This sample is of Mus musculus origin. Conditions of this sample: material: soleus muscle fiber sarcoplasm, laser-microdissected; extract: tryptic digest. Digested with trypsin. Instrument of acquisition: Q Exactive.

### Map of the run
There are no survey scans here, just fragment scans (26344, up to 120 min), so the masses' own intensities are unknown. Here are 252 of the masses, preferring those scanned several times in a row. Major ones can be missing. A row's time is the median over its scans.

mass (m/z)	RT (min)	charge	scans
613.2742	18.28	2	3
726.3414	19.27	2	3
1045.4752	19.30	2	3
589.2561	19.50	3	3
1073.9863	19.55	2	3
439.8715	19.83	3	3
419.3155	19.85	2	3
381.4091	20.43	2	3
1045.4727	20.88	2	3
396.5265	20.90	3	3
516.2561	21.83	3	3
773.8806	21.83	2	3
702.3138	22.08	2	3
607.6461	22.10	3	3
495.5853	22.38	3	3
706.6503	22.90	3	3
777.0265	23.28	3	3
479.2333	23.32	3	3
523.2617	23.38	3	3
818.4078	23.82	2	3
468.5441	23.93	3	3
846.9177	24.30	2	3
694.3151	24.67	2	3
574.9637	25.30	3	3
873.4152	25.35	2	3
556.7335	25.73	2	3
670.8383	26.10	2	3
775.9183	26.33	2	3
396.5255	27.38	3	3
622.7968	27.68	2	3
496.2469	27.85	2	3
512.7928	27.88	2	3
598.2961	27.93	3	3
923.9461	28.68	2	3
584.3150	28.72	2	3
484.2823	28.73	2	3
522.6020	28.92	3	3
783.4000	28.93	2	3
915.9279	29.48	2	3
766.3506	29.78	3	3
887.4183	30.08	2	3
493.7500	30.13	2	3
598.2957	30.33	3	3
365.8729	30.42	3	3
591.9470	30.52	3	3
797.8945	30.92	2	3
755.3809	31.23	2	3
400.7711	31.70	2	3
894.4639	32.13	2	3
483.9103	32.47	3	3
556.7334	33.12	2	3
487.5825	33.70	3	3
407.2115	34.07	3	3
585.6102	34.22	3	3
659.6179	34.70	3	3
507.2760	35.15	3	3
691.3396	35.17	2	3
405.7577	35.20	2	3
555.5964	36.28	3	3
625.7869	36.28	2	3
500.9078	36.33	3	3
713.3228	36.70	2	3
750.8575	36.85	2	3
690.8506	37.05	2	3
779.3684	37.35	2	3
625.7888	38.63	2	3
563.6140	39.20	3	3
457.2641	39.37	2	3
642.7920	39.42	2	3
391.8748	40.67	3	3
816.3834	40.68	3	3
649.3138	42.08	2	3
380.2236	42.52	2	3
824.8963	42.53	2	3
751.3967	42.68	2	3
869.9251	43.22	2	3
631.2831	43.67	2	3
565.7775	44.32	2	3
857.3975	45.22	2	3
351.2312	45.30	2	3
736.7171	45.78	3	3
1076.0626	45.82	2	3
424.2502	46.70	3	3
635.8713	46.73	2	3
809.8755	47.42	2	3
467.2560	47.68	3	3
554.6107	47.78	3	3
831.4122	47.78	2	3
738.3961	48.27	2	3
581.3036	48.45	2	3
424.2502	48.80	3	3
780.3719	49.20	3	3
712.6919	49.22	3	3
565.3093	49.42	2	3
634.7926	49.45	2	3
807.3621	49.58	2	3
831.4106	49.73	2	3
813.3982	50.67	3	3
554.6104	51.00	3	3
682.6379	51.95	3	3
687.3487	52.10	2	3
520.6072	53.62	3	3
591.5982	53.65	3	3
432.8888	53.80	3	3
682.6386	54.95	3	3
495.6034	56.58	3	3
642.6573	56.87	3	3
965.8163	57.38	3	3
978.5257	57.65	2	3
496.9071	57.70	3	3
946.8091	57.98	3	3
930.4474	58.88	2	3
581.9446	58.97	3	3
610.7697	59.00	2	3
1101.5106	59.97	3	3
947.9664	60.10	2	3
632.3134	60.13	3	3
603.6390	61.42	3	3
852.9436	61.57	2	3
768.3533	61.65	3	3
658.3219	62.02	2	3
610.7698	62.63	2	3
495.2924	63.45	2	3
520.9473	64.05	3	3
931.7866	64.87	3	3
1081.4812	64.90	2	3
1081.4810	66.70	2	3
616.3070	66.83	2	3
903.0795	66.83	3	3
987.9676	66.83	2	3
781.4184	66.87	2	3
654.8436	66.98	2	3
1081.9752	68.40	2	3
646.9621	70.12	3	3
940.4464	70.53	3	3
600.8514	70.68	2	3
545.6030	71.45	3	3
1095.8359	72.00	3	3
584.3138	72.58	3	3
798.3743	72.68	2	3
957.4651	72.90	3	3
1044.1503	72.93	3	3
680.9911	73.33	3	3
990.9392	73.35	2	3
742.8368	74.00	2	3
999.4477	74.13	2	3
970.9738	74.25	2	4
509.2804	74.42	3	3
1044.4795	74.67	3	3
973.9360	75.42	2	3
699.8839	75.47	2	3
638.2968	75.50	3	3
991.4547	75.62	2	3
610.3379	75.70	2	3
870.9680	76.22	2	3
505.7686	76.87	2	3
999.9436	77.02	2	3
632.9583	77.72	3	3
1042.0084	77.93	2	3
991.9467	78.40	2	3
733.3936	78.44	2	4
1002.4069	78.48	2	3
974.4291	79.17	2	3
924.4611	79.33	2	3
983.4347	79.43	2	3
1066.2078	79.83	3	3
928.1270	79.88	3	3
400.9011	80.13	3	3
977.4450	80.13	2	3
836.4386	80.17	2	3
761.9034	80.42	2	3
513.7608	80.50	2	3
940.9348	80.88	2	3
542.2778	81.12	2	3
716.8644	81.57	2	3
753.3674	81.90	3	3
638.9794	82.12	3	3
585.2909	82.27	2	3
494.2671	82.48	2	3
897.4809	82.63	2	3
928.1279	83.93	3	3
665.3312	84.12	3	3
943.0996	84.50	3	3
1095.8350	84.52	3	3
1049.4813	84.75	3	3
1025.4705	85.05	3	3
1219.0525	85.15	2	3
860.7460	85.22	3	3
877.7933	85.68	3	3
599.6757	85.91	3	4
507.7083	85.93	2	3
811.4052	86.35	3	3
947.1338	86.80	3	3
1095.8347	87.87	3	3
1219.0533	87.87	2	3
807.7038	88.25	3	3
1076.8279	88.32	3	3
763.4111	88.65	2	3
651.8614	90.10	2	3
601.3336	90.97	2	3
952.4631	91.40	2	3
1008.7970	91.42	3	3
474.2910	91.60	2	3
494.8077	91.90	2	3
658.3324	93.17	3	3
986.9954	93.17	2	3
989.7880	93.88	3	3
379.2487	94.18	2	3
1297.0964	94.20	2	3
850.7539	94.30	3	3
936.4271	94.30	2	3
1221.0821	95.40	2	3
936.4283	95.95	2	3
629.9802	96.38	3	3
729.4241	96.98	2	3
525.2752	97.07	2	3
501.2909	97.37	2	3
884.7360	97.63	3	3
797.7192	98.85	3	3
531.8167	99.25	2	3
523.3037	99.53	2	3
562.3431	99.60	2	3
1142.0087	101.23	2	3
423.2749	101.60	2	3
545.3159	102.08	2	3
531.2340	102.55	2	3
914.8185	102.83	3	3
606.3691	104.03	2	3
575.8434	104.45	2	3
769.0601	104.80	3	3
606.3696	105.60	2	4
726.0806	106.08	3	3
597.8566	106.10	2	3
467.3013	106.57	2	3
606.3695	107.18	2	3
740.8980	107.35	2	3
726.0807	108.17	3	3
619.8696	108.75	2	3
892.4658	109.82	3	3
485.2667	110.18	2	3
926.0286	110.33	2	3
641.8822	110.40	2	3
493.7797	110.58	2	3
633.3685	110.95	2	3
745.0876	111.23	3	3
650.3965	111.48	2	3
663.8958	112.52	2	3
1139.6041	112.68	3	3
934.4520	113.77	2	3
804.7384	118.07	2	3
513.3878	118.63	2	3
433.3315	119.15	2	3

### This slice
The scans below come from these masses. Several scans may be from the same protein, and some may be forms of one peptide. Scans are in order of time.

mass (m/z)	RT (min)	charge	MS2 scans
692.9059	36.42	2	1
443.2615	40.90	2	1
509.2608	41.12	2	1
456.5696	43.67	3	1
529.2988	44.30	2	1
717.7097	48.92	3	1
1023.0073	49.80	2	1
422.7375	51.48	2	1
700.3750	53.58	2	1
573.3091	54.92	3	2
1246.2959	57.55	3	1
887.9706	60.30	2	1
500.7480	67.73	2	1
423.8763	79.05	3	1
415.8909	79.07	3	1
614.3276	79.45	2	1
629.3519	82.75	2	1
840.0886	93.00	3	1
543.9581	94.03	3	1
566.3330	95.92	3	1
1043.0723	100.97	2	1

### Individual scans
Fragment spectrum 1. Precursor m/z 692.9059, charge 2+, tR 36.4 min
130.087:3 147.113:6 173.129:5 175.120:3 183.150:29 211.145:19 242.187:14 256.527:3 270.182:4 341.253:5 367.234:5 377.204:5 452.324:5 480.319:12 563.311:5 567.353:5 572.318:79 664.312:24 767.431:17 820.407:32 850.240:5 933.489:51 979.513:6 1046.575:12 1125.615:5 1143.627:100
Interpreted peaks:
- 147.113: y1 +K
- 377.204: y3 +TE
- 664.312: y6 +SAE
- 820.407: y7 +K(fo)
- 933.489: y8 +L
- 1046.575: y9 +L
- 1143.627: y10 +P
- 572.318: y10++
- 242.187: b2 +IK
- 452.324: b4 +PL
- 130.087: y1-NH3
- 1125.615: y10-H2O
- 563.311: y10-H2O++
- 183.150: internal PL-CO
- 211.145: internal PL
- 270.182: internal LK(fo)
- 480.319: internal PLLK(fo)
- 567.353: internal PLLK(fo)S
Candidate sequences:
1. IKPLLK(fo)SAETEK: 0.90
Source protein: Myosin-7 (Myh7, Q91Z83) (or a close relative)

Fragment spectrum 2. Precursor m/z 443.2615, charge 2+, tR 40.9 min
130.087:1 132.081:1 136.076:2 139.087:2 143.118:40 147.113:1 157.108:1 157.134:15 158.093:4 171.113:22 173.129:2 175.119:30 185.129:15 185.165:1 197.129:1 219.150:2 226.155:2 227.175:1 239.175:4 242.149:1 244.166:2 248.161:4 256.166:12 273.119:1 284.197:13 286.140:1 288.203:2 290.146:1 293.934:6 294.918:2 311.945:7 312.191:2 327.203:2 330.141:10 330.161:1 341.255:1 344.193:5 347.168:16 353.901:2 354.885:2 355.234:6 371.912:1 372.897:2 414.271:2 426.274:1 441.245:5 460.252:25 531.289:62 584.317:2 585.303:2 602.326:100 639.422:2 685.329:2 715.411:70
Interpreted peaks:
- 175.119: y1 +R
- 290.146: y2 +D
- 347.168: y3 +G
- 460.252: y4 +I
- 531.289: y5 +A
- 602.326: y6 +A
- 715.411: y7 +I
- 171.113: b2 +AV
- 284.197: b3 +I
- 355.234: b4 +A
- 426.274: b5 +A
- 157.108: y1-H2O
- 158.093: y1-NH3
- 273.119: y2-NH3
- 330.141: y3-NH3
- 584.317: y6-H2O
- 585.303: y6-NH3
- 143.118: a2
- 157.134: internal IA-CO
- 185.129: internal IA
- 242.149: internal AIG
- 256.166: internal IAA
- 286.140: internal IGD
Candidate sequences:
1. AVIAAIGDR: 0.99
Source protein: Myosin-7 (Myh7, Q91Z83)

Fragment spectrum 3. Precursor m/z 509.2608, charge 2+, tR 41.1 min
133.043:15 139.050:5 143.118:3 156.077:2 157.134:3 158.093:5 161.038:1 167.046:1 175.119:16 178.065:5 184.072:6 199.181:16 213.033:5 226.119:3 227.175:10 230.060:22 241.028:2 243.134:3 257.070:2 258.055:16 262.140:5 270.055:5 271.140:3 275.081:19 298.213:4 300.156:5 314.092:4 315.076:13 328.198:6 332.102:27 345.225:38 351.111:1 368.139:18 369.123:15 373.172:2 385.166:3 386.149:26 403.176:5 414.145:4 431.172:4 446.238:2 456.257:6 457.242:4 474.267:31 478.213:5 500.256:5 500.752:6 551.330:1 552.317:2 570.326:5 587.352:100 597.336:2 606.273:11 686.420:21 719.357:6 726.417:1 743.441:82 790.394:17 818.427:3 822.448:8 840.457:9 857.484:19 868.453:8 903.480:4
Interpreted peaks:
- 175.119: y1 +R
- 345.225: y3 +GI
- 474.267: y4 +E
- 587.352: y5 +L
- 686.420: y6 +V
- 743.441: y7 +G
- 857.484: y8 +N
- 275.081: b2 +C(cam)N
- 332.102: b3 +G
- 431.172: b4 +V
- 158.093: y1-NH3
- 328.198: y3-NH3
- 456.257: y4-H2O
- 457.242: y4-NH3
- 570.326: y5-NH3
- 726.417: y7-NH3
- 840.457: y8-NH3
- 257.070: b2-H2O
- 258.055: b2-NH3
- 314.092: b3-H2O
- 315.076: b3-NH3
- 414.145: b4-NH3
- 133.043: a1
- 403.176: a4
- 500.256: p-H2O++
- 500.752: p-NH3++
- 243.134: internal LE
- 271.140: internal NGV
- 300.156: internal LEG
Candidate sequences:
1. C(cam)NGVLEGIR: 0.99
Source protein: Myosin-7 (Myh7, Q91Z83) (or a close relative)

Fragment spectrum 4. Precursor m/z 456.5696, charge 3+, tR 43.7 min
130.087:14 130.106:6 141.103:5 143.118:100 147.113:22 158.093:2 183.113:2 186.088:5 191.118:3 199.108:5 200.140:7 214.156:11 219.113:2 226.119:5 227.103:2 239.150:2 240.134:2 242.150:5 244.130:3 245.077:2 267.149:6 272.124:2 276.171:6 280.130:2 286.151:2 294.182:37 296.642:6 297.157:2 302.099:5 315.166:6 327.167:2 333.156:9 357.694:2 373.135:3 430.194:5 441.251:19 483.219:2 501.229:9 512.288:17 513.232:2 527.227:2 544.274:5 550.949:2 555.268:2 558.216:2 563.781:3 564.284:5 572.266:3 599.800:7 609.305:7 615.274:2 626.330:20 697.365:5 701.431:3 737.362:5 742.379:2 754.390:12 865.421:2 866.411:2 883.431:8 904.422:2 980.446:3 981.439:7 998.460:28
Interpreted peaks:
- 147.113: y1 +K
- 294.182: y2 +F
- 441.251: y3 +F
- 512.288: y4 +A
- 626.330: y5 +N
- 697.365: y6 +A
- 754.390: y7 +G
- 883.431: y8 +E
- 998.460: y9 +D
- 563.781: y10++ +K
- 242.150: b2 +(cam)-IA
- 742.379: b7
- 130.087: y1-NH3
- 276.171: y2-H2O
- 609.305: y5-NH3
- 737.362: y7-NH3
- 865.421: y8-H2O
- 866.411: y8-NH3
- 980.446: y9-H2O
- 981.439: y9-NH3
- 555.268: y10-NH3++
- 327.167: b6-H2O++
- 143.118: a1
- 214.156: a2
- 158.093: internal AN-CO
- 186.088: internal AN
- 191.118: internal AF-CO
- 200.140: internal AK
- 219.113: internal AF
- 244.130: internal KD
- 245.077: internal DE
- 302.099: internal DEG
- 315.166: internal AKD
- 333.156: internal NAF
- 373.135: internal DEGA
- 430.194: internal KDEG
Candidate sequences:
1. (cam)-IAKDEGANAFFK: 0.75
Source protein: ADP/ATP translocase 1 (Slc25a4, P48962), if the peptide is right

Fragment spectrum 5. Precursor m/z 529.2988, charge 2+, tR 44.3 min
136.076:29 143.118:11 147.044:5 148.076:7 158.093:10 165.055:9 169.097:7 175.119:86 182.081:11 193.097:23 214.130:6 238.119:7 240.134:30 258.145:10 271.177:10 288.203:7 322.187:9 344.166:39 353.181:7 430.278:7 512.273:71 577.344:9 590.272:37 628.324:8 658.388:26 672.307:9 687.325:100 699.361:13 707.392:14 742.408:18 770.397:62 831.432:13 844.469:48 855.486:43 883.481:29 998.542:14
Interpreted peaks:
- 175.119: y1 +R
- 288.203: y2 +L
- 430.278: y4 +AA
- 658.388: y6 +EV
- 844.469: y7 +W
- 214.130: b1 +(cam)-R
- 628.324: b4 +WEV
- 699.361: b5 +A
- 770.397: b6 +A
- 883.481: b7 +L
- 158.093: y1-NH3
- 271.177: y2-NH3
- 855.486: a7
Candidate sequences:
1. (cam)-RWEVAALR: 0.85
Source protein: Cytochrome b-c1 complex subunit 2, mitochondrial (Uqcrc2, Q9DB77)

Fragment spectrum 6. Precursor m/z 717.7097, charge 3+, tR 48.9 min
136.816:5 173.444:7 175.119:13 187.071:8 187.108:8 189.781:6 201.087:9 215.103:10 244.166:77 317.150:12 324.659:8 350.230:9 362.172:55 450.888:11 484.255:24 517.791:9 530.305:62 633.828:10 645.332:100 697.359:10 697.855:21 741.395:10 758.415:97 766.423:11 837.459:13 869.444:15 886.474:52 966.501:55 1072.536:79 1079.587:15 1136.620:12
Interpreted peaks:
- 175.119: y1 +R
- 530.305: y4 +NLQ
- 645.332: y5 +D
- 758.415: y6 +I
- 886.474: y7 +Q
- 1072.536: y9 +GE
- 766.423: b7
- 837.459: b8 +A
- 966.501: b9 +E
- 1079.587: b10 +L
- 697.359: b13++ +GEQ
- 741.395: y6-NH3
- 869.444: y7-NH3
- 187.071: internal AD
- 187.108: internal SV
- 201.087: internal AE
Candidate sequences:
1. KKHADSVAELGEQIDNLQR: 0.99
Source protein: Myosin-7 (Myh7, Q91Z83) (or a close relative)

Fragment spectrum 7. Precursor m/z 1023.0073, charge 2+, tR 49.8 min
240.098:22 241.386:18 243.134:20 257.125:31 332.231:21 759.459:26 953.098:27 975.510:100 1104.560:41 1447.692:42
Interpreted peaks:
- 332.231: y2 +K(cam)K
- 975.510: y8
- 1104.560: y9 +E
- 1447.692: y12 +DDL
- 243.134: b2 +LE
- 257.125: internal QQ
Candidate sequences:
1. LEQQVDDLEGSLEQEK(cam)K: 0.30
Source protein: Myosin-7 (Myh7, Q91Z83) (or a close relative), if the peptide is right

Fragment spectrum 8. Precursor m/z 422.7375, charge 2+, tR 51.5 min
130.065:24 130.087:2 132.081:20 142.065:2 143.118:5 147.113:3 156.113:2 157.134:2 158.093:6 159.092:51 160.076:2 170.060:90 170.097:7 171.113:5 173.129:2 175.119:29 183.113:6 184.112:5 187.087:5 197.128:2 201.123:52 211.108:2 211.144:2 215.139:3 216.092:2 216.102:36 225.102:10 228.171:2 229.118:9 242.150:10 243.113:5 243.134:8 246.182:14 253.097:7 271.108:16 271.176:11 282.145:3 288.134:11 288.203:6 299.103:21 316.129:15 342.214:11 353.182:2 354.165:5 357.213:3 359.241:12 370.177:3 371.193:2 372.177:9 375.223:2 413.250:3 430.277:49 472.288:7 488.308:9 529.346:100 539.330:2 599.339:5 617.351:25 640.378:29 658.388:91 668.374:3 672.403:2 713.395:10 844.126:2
Relative to scan 5, the neutral mass is about 213.12 Da lighter. The peaks in common include that scan's y1, y2, y4 and y6.
Interpreted peaks:
- 175.119: y1 +R
- 288.203: y2 +L
- 359.241: y3 +A
- 430.277: y4 +A
- 529.346: y5 +V
- 658.388: y6 +E
- 316.129: b2 +WE
- 158.093: y1-NH3
- 271.176: y2-NH3
- 342.214: y3-NH3
- 413.250: y4-NH3
- 640.378: y6-H2O
- 288.134: a2
- 143.118: internal VA-CO
- 171.113: internal VA
- 201.123: internal EV-CO
- 211.108: internal EV-H2O
- 229.118: internal EV
- 242.150: internal VAA
- 371.193: internal EVAA
- 159.092: imm(W)
Candidate sequences:
1. WEVAALR: 0.99
Source protein: Cytochrome b-c1 complex subunit 2, mitochondrial (Uqcrc2, Q9DB77)

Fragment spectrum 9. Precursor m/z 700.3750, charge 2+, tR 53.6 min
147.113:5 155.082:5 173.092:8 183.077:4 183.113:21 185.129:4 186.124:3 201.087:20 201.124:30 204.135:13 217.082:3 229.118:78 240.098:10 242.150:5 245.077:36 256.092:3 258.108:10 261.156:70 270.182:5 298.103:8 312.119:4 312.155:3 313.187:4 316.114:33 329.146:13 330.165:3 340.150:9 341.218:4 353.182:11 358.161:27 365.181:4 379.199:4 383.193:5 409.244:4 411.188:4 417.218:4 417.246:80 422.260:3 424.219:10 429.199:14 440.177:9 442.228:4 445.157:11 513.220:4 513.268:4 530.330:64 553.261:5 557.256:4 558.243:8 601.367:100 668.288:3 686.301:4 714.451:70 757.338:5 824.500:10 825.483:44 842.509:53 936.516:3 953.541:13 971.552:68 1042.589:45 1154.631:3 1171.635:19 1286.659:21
Interpreted peaks:
- 147.113: y1 +K
- 204.135: y2 +G
- 261.156: y3 +G
- 417.246: y4 +K(fo)
- 530.330: y5 +L
- 601.367: y6 +A
- 714.451: y7 +L
- 842.509: y8 +Q
- 971.552: y9 +E
- 1042.589: y10 +A
- 1171.635: y11 +E
- 1286.659: y12 +D
- 229.118: b2 +LD
- 358.161: b3 +E
- 429.199: b4 +A
- 558.243: b5 +E
- 686.301: b6 +Q
- 186.124: y2-H2O
- 825.483: y8-NH3
- 953.541: y9-H2O
- 340.150: b3-H2O
- 411.188: b4-H2O
- 668.288: b6-H2O
- 201.124: a2
- 330.165: a3
- 173.092: internal EA-CO
- 183.077: internal EA-H2O
- 185.129: internal LA
- 201.087: internal EA
- 217.082: internal DE-CO
- 240.098: internal EQ-H2O
- 242.150: internal QL
- 245.077: internal DE
- 258.108: internal EQ
- 270.182: internal LK(fo)
- 298.103: internal DEA-H2O
- 313.187: internal QLA
- 316.114: internal DEA
- 329.146: internal AEQ
- 341.218: internal ALK(fo)
- 442.228: internal AEQL
- 445.157: internal DEAE
Candidate sequences:
1. LDEAEQLALK(fo)GGK: 0.45
2. LDEAEQIALK(fo)GGK: 0.45
Mass alone cannot separate the I and L versions.
Source protein: Myosin-7 (Myh7, Q91Z83) (or a close relative)

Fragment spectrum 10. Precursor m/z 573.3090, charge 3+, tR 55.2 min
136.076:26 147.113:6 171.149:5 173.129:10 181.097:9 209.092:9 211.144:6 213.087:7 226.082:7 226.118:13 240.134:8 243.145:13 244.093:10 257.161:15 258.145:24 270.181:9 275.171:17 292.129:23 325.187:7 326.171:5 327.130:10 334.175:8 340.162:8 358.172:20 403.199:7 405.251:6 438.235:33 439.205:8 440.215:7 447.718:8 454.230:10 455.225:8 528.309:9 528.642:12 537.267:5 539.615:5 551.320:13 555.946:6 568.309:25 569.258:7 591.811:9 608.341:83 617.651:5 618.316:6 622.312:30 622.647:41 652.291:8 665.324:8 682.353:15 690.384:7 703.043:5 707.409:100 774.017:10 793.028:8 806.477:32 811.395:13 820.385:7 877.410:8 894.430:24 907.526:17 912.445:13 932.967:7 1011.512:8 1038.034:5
Interpreted peaks:
- 147.113: y1 +K
- 275.171: y2 +Q
- 438.235: y3 +Y
- 551.320: y4 +L
- 608.341: y5 +G
- 707.409: y6 +V
- 806.477: y7 +V
- 907.526: y8 +T
- 243.145: b2 +NK
- 358.172: b3 +D
- 455.225: b4 +P
- 568.309: b5 +L
- 682.353: b6 +N
- 811.395: b7 +E
- 912.445: b8 +T
- 1011.512: b9 +V
- 257.161: y2-H2O
- 258.145: y2-NH3
- 690.384: y6-NH3
- 226.118: b2-NH3
- 340.162: b3-H2O
- 665.324: b6-NH3
- 894.430: b8-H2O
- 447.718: b8-H2O++
- 211.144: internal PL
- 213.087: internal DP
- 226.082: internal NE-H2O
- 244.093: internal NE
- 270.181: internal VGL
- 292.129: internal YQ
- 325.187: internal PLN
- 326.171: internal DPL
- 334.175: internal GLY
- 440.215: internal DPLN
- 454.230: internal PLNE
- 136.076: imm(Y)
Candidate sequences:
1. NKDPLNETVVGLYQK: 0.99
Source protein: Myosin-7 (Myh7, Q91Z83) (or a close relative)

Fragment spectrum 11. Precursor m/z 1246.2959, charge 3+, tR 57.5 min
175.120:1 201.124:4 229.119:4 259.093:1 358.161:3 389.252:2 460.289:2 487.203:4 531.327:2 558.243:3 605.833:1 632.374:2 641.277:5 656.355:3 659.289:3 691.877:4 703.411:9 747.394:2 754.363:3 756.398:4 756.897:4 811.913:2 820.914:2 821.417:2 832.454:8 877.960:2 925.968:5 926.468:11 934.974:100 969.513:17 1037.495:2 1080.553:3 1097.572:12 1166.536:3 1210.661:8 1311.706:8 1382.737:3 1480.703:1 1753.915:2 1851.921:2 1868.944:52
Interpreted peaks:
- 175.120: y1 +R
- 821.417: b15++
- 877.960: b16++ +L
- 1868.944: b17 +N
- 934.974: b17++
- 558.243: y9-NH3++
- 1097.572: b10-H2O
- 1851.921: b17-NH3
- 925.968: b17-H2O++
- 926.468: b17-NH3++
Candidate sequences:
1. KENAEVFIPSKPDSVLNPQPPAVFPEQERAC(cam)SR: 0.60
Source protein: Katanin-interacting protein (Katnip, Q8C753), if the peptide is right

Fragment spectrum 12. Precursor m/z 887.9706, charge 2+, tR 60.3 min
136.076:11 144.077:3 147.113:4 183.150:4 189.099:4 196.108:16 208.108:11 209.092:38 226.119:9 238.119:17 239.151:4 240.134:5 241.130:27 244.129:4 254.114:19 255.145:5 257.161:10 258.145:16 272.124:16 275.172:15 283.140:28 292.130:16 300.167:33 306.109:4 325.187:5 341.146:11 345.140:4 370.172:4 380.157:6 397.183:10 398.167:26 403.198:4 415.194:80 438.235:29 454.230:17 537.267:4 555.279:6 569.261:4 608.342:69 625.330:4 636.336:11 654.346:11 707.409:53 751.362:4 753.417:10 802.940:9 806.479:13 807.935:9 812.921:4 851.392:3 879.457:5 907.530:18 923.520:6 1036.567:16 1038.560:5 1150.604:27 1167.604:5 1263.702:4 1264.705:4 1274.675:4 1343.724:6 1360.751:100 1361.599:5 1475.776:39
Compared with scan 10, this peptide measures about 57.02 Da heavier. Shared peaks include that scan's y1, y2, y3, y5, y6, y7 and y8. Moved by the same mass: scan 10's b2 to 300.167, b3 to 415.194, b5 to 625.330.
Interpreted peaks:
- 147.113: y1 +K
- 275.172: y2 +Q
- 438.235: y3 +Y
- 608.342: y5 +GL
- 707.409: y6 +V
- 806.479: y7 +V
- 907.530: y8 +T
- 1036.567: y9 +E
- 1150.604: y10 +N
- 1263.702: y11 +L
- 1360.751: y12 +P
- 1475.776: y13 +D
- 300.167: b2 +(cam)-NK
- 415.194: b3 +D
- 625.330: b5 +PL
- 1167.604: b10
- 257.161: y2-H2O
- 258.145: y2-NH3
- 1343.724: y12-NH3
- 283.140: b2-NH3
- 397.183: b3-H2O
- 398.167: b3-NH3
- 851.392: b7-NH3
- 144.077: a1
- 879.457: p-NH3++
- 244.129: internal KD
- 292.130: internal YQ
- 325.187: internal PLN
- 345.140: internal NET
- 454.230: internal PLNE
- 555.279: internal PLNET
- 654.346: internal PLNETV
- 136.076: imm(Y)
- 1264.705: y11 iso1
Candidate sequences:
1. (cam)-NKDPLNETVVGLYQK: 0.70
2. NK(cam)DPLNETVVGLYQK: 0.05
The doubt is over which residue is modified.
Source protein: Myosin-7 (Myh7, Q91Z83) (or a close relative), if the peptide is right

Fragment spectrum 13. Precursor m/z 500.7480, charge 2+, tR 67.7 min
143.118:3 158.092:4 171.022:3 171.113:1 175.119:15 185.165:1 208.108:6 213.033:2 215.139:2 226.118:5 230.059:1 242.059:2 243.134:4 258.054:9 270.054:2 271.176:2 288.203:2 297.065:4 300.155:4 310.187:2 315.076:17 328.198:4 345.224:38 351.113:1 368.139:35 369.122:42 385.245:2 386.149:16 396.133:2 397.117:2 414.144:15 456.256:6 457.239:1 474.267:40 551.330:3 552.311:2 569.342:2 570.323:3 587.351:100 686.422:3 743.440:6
Relative to scan 3, this peptide measures about 17.03 Da lighter. The peaks in common include that scan's y1, y3, y4, y5, y6 and y7. Moved by the same mass: scan 3's b2 to 258.054, b3 to 315.076, b4 to 414.144.
Interpreted peaks:
- 175.119: y1 +R
- 288.203: y2 +I
- 345.224: y3 +G
- 474.267: y4 +E
- 587.351: y5 +L
- 686.422: y6 +V
- 743.440: y7 +G
- 258.054: b2 +C(pyrocam)N
- 315.076: b3 +G
- 414.144: b4 +V
- 158.092: y1-NH3
- 271.176: y2-NH3
- 328.198: y3-NH3
- 456.256: y4-H2O
- 457.239: y4-NH3
- 569.342: y5-H2O
- 570.323: y5-NH3
- 297.065: b3-H2O
- 396.133: b4-H2O
- 397.117: b4-NH3
- 230.059: a2
- 386.149: a4
- 143.118: internal GI-CO
- 171.113: internal GI
- 215.139: internal LE-CO
- 243.134: internal LE
- 300.155: internal LEG
Candidate sequences:
1. C(pyrocam)NGVLEGIR: 0.75
Source protein: Myosin-7 (Myh7, Q91Z83) (or a close relative), if the peptide is right

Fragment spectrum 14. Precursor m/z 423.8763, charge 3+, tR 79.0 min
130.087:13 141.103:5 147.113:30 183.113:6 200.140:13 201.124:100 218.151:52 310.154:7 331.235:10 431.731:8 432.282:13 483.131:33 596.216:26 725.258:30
Interpreted peaks:
- 147.113: y1 +K
- 218.151: y2 +A
- 331.235: y3 +L
- 432.282: y4 +T
- 483.131: b4
- 596.216: b5 +L
- 725.258: b6 +E
- 130.087: y1-NH3
- 200.140: y2-H2O
- 201.124: y2-NH3
Candidate sequences:
1. DIDDLELTLAK with an aluminium ion in place of three protons (+23.958 Da); the site is not settled: 0.90
Source protein: Myosin-7 (Myh7, Q91Z83) (or a close relative)

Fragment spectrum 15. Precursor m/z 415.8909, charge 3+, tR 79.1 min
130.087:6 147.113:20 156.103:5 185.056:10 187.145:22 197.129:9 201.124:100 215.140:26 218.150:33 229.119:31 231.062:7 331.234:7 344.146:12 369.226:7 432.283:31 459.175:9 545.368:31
Relative to scan 14, the neutral mass is about 23.96 Da lighter. Recurring here: scan 14's y1, y2, y3 and y4. Shifted by that mass: scan 14's b4 to 459.175.
Interpreted peaks:
- 147.113: y1 +K
- 218.150: y2 +A
- 331.234: y3 +L
- 432.283: y4 +T
- 545.368: y5 +L
- 229.119: b2 +DI
- 344.146: b3 +D
- 459.175: b4 +D
- 130.087: y1-NH3
- 201.124: a2
- 187.145: internal LT-CO
- 197.129: internal LT-H2O
- 215.140: internal LT
- 231.062: internal DD
Candidate sequences:
1. DIDDLELTLAK: 0.99
Source protein: Myosin-7 (Myh7, Q91Z83) (or a close relative)

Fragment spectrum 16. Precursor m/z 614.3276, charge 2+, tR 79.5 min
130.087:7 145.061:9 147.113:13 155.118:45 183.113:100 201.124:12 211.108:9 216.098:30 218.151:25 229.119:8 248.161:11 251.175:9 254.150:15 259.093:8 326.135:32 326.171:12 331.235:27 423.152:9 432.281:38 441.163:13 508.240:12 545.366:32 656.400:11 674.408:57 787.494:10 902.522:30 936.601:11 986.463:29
Compared with scan 15, this peptide measures about 18.01 Da lighter. The peaks in common include scan 15's b2, y1, y2, y3, y4 and y5. Moved by the same mass: that scan's b3 to 326.135, b4 to 441.163.
Interpreted peaks:
- 147.113: y1 +K
- 218.151: y2 +A
- 331.235: y3 +L
- 432.281: y4 +T
- 545.366: y5 +L
- 674.408: y6 +E
- 787.494: y7 +L
- 902.522: y8 +D
- 229.119: b2 +DI
- 326.135: b3 +D(-h2o)
- 441.163: b4 +D
- 130.087: y1-NH3
- 656.400: y6-H2O
- 211.108: b2-H2O
- 423.152: b4-H2O
- 201.124: a2
Candidate sequences:
1. DID(-h2o)DLELTLAK: 0.55
2. D(-h2o)IDDLELTLAK: 0.35
The doubt is over which residue is modified.
Source protein: Myosin-7 (Myh7, Q91Z83) (or a close relative)

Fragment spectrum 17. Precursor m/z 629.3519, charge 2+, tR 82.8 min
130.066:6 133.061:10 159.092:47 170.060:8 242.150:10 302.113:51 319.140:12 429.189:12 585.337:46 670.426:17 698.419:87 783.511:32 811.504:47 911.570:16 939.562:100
Interpreted peaks:
- 133.061: y1 +N
- 319.140: y2 +W
- 585.337: b5
- 698.419: b6 +I
- 811.504: b7 +I
- 939.562: b8 +Q
- 302.113: y2-NH3
- 429.189: y3-H2O
- 670.426: a6
- 783.511: a7
- 911.570: a8
- 242.150: internal IQ
- 159.092: imm(W)
Candidate sequences:
1. RDSLLIIQWN: 0.99
Source protein: Myosin-7 (Myh7, Q91Z83)

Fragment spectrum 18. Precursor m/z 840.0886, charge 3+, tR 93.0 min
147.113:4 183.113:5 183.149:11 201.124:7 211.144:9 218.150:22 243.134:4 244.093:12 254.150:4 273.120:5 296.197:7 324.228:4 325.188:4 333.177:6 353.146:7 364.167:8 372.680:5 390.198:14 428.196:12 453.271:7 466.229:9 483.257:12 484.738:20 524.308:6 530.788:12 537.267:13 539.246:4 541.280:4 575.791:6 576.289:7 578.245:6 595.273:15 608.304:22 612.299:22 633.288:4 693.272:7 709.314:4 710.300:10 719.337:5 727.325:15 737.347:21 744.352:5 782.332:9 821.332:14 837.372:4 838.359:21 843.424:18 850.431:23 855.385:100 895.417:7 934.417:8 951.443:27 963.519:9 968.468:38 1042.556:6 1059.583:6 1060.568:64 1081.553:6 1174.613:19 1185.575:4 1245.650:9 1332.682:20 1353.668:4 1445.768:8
Interpreted peaks:
- 147.113: y1 +K
- 218.150: y2 +A
- 333.177: y3 +N(deam)
- 390.198: y4 +G
- 537.267: y5 +F
- 608.304: y6 +A
- 737.347: y7 +E
- 850.431: y8 +L
- 963.519: y9 +L
- 1060.568: y10 +P
- 530.788: y10++
- 1174.613: y11 +N
- 1245.650: y12 +A
- 201.124: y2-NH3
- 719.337: y7-H2O
- 1042.556: y10-H2O
- 483.257: b5-CH4SO
- 612.299: b6-CH4SO
- 727.325: b7-CH4SO
- 855.385: b8-CH4SO
- 968.468: b9-CH4SO
- 1081.553: b10-CH4SO
- 244.093: internal GN(deam)A
- 324.228: internal PLL
- 325.188: internal NPL
- 453.271: internal PLLE
- 524.308: internal PLLEA
Candidate sequences:
1. M(ox)QGTLEDQIIQANPLLEAFGN(deam)AK: 0.98
Source protein: a variant or close relative of Myosin-7 (Myh7, Q91Z83)

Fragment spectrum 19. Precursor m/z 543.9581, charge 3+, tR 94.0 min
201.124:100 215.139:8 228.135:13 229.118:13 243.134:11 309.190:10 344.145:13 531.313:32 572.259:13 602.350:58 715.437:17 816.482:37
Compared with scan 15, the neutral mass is about 384.20 Da heavier. Recurring here: that scan's b2 and b3. Shifted by that mass: that scan's y1 to 531.313 (y4 here), y2 to 602.350 (y5 here), y3 to 715.437 (y6 here), y4 to 816.482 (y7 here).
Interpreted peaks:
- 531.313: y4
- 602.350: y5 +A
- 715.437: y6 +L
- 816.482: y7 +T
- 229.118: b2 +DI
- 344.145: b3 +D
- 572.259: b5 +DL
- 201.124: a2
- 215.139: internal LT
- 228.135: internal AK(fo)
- 243.134: internal LE
Candidate sequences:
1. DIDDLELTLAK(fo)VEK: 0.90
Source protein: Myosin-7 (Myh7, Q91Z83) (or a close relative)

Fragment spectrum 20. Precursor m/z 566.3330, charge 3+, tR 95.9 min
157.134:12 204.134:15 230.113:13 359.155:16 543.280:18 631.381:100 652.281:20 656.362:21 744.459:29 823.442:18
Interpreted peaks:
- 204.134: y2 +GK
- 631.381: y7
- 744.459: y8 +L
- 543.280: b5
- 656.362: b6 +L
- 157.134: a2
- 230.113: internal TQ
- 359.155: internal TQE
Candidate sequences:
1. AITQELPSLLGSIGLGK: 0.90
Source protein: Sarcalumenin (Srl, Q7TQ48)

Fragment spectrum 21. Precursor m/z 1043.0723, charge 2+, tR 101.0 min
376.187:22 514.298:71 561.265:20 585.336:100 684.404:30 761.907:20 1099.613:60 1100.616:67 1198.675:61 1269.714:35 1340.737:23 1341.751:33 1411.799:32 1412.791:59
Interpreted peaks:
- 514.298: y4
- 585.336: y5 +A
- 684.404: y6 +V
- 1099.613: y10
- 1198.675: y11 +V
- 1269.714: y12 +A
- 1340.737: y13 +A
- 1411.799: y14 +A
- 376.187: b3 +DFL
- 561.265: b6 +AGG
- 1100.616: y10 iso1
- 1341.751: y13 iso1
Candidate sequences:
1. DFLAGGIAAAVSK(fo)TAVAPIER: 0.90
Source protein: ADP/ATP translocase 1 (Slc25a4, P48962)

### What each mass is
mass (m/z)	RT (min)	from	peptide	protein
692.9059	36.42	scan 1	IKPLLK(fo)SAETEK	Myh7 (or a close relative)
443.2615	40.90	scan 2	AVIAAIGDR	Myh7
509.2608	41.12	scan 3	C(cam)NGVLEGIR	Myh7 (or a close relative)
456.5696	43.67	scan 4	(cam)-IAKDEGANAFFK (uncertain)	Slc25a4, if the peptide is right
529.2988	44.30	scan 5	(cam)-RWEVAALR	Uqcrc2
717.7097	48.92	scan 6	KKHADSVAELGEQIDNLQR	Myh7 (or a close relative)
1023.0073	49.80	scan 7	LEQQVDDLEGSLEQEK(cam)K (only a guess)	Myh7 (or a close relative), if the peptide is right
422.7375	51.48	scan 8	WEVAALR	Uqcrc2
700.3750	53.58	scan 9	LDEAEQLALK(fo)GGK (I or L uncertain)	Myh7 (or a close relative)
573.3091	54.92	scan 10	NKDPLNETVVGLYQK	Myh7 (or a close relative)
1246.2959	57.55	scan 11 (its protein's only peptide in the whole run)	KENAEVFIPSKPDSVLNPQPPAVFPEQERAC(cam)SR (uncertain)	Katnip, if the peptide is right (rests on one peptide)
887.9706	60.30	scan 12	(cam)-NKDPLNETVVGLYQK (uncertain)	Myh7 (or a close relative), if the peptide is right
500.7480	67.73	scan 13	C(pyrocam)NGVLEGIR (uncertain)	Myh7 (or a close relative), if the peptide is right
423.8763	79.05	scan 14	DIDDLELTLAK with an aluminium ion in place of three protons (+23.958 Da) (unlocalised)	Myh7 (or a close relative)
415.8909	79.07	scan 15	DIDDLELTLAK	Myh7 (or a close relative)
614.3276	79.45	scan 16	DID(-h2o)DLELTLAK (site uncertain)	Myh7 (or a close relative)
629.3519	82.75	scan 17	RDSLLIIQWN	Myh7
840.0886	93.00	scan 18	M(ox)QGTLEDQIIQANPLLEAFGN(deam)AK	a variant or close relative of Myh7
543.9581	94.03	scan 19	DIDDLELTLAK(fo)VEK	Myh7 (or a close relative)
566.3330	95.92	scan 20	AITQELPSLLGSIGLGK	Srl
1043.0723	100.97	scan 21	DFLAGGIAAAVSK(fo)TAVAPIER	Slc25a4

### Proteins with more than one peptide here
- Scans 1, 2, 3, 6, 9, 10, 14, 15, 16, 17, 18 and 19: 10 peptides of Myosin-7 (Myh7, Q91Z83) or of its close relatives. Scans 7, 12 and 13 may belong here too.
- Scans 5 and 8: 2 peptides of Cytochrome b-c1 complex subunit 2, mitochondrial (Uqcrc2, Q9DB77). These scans cover residues 148-155 of its 453 residues.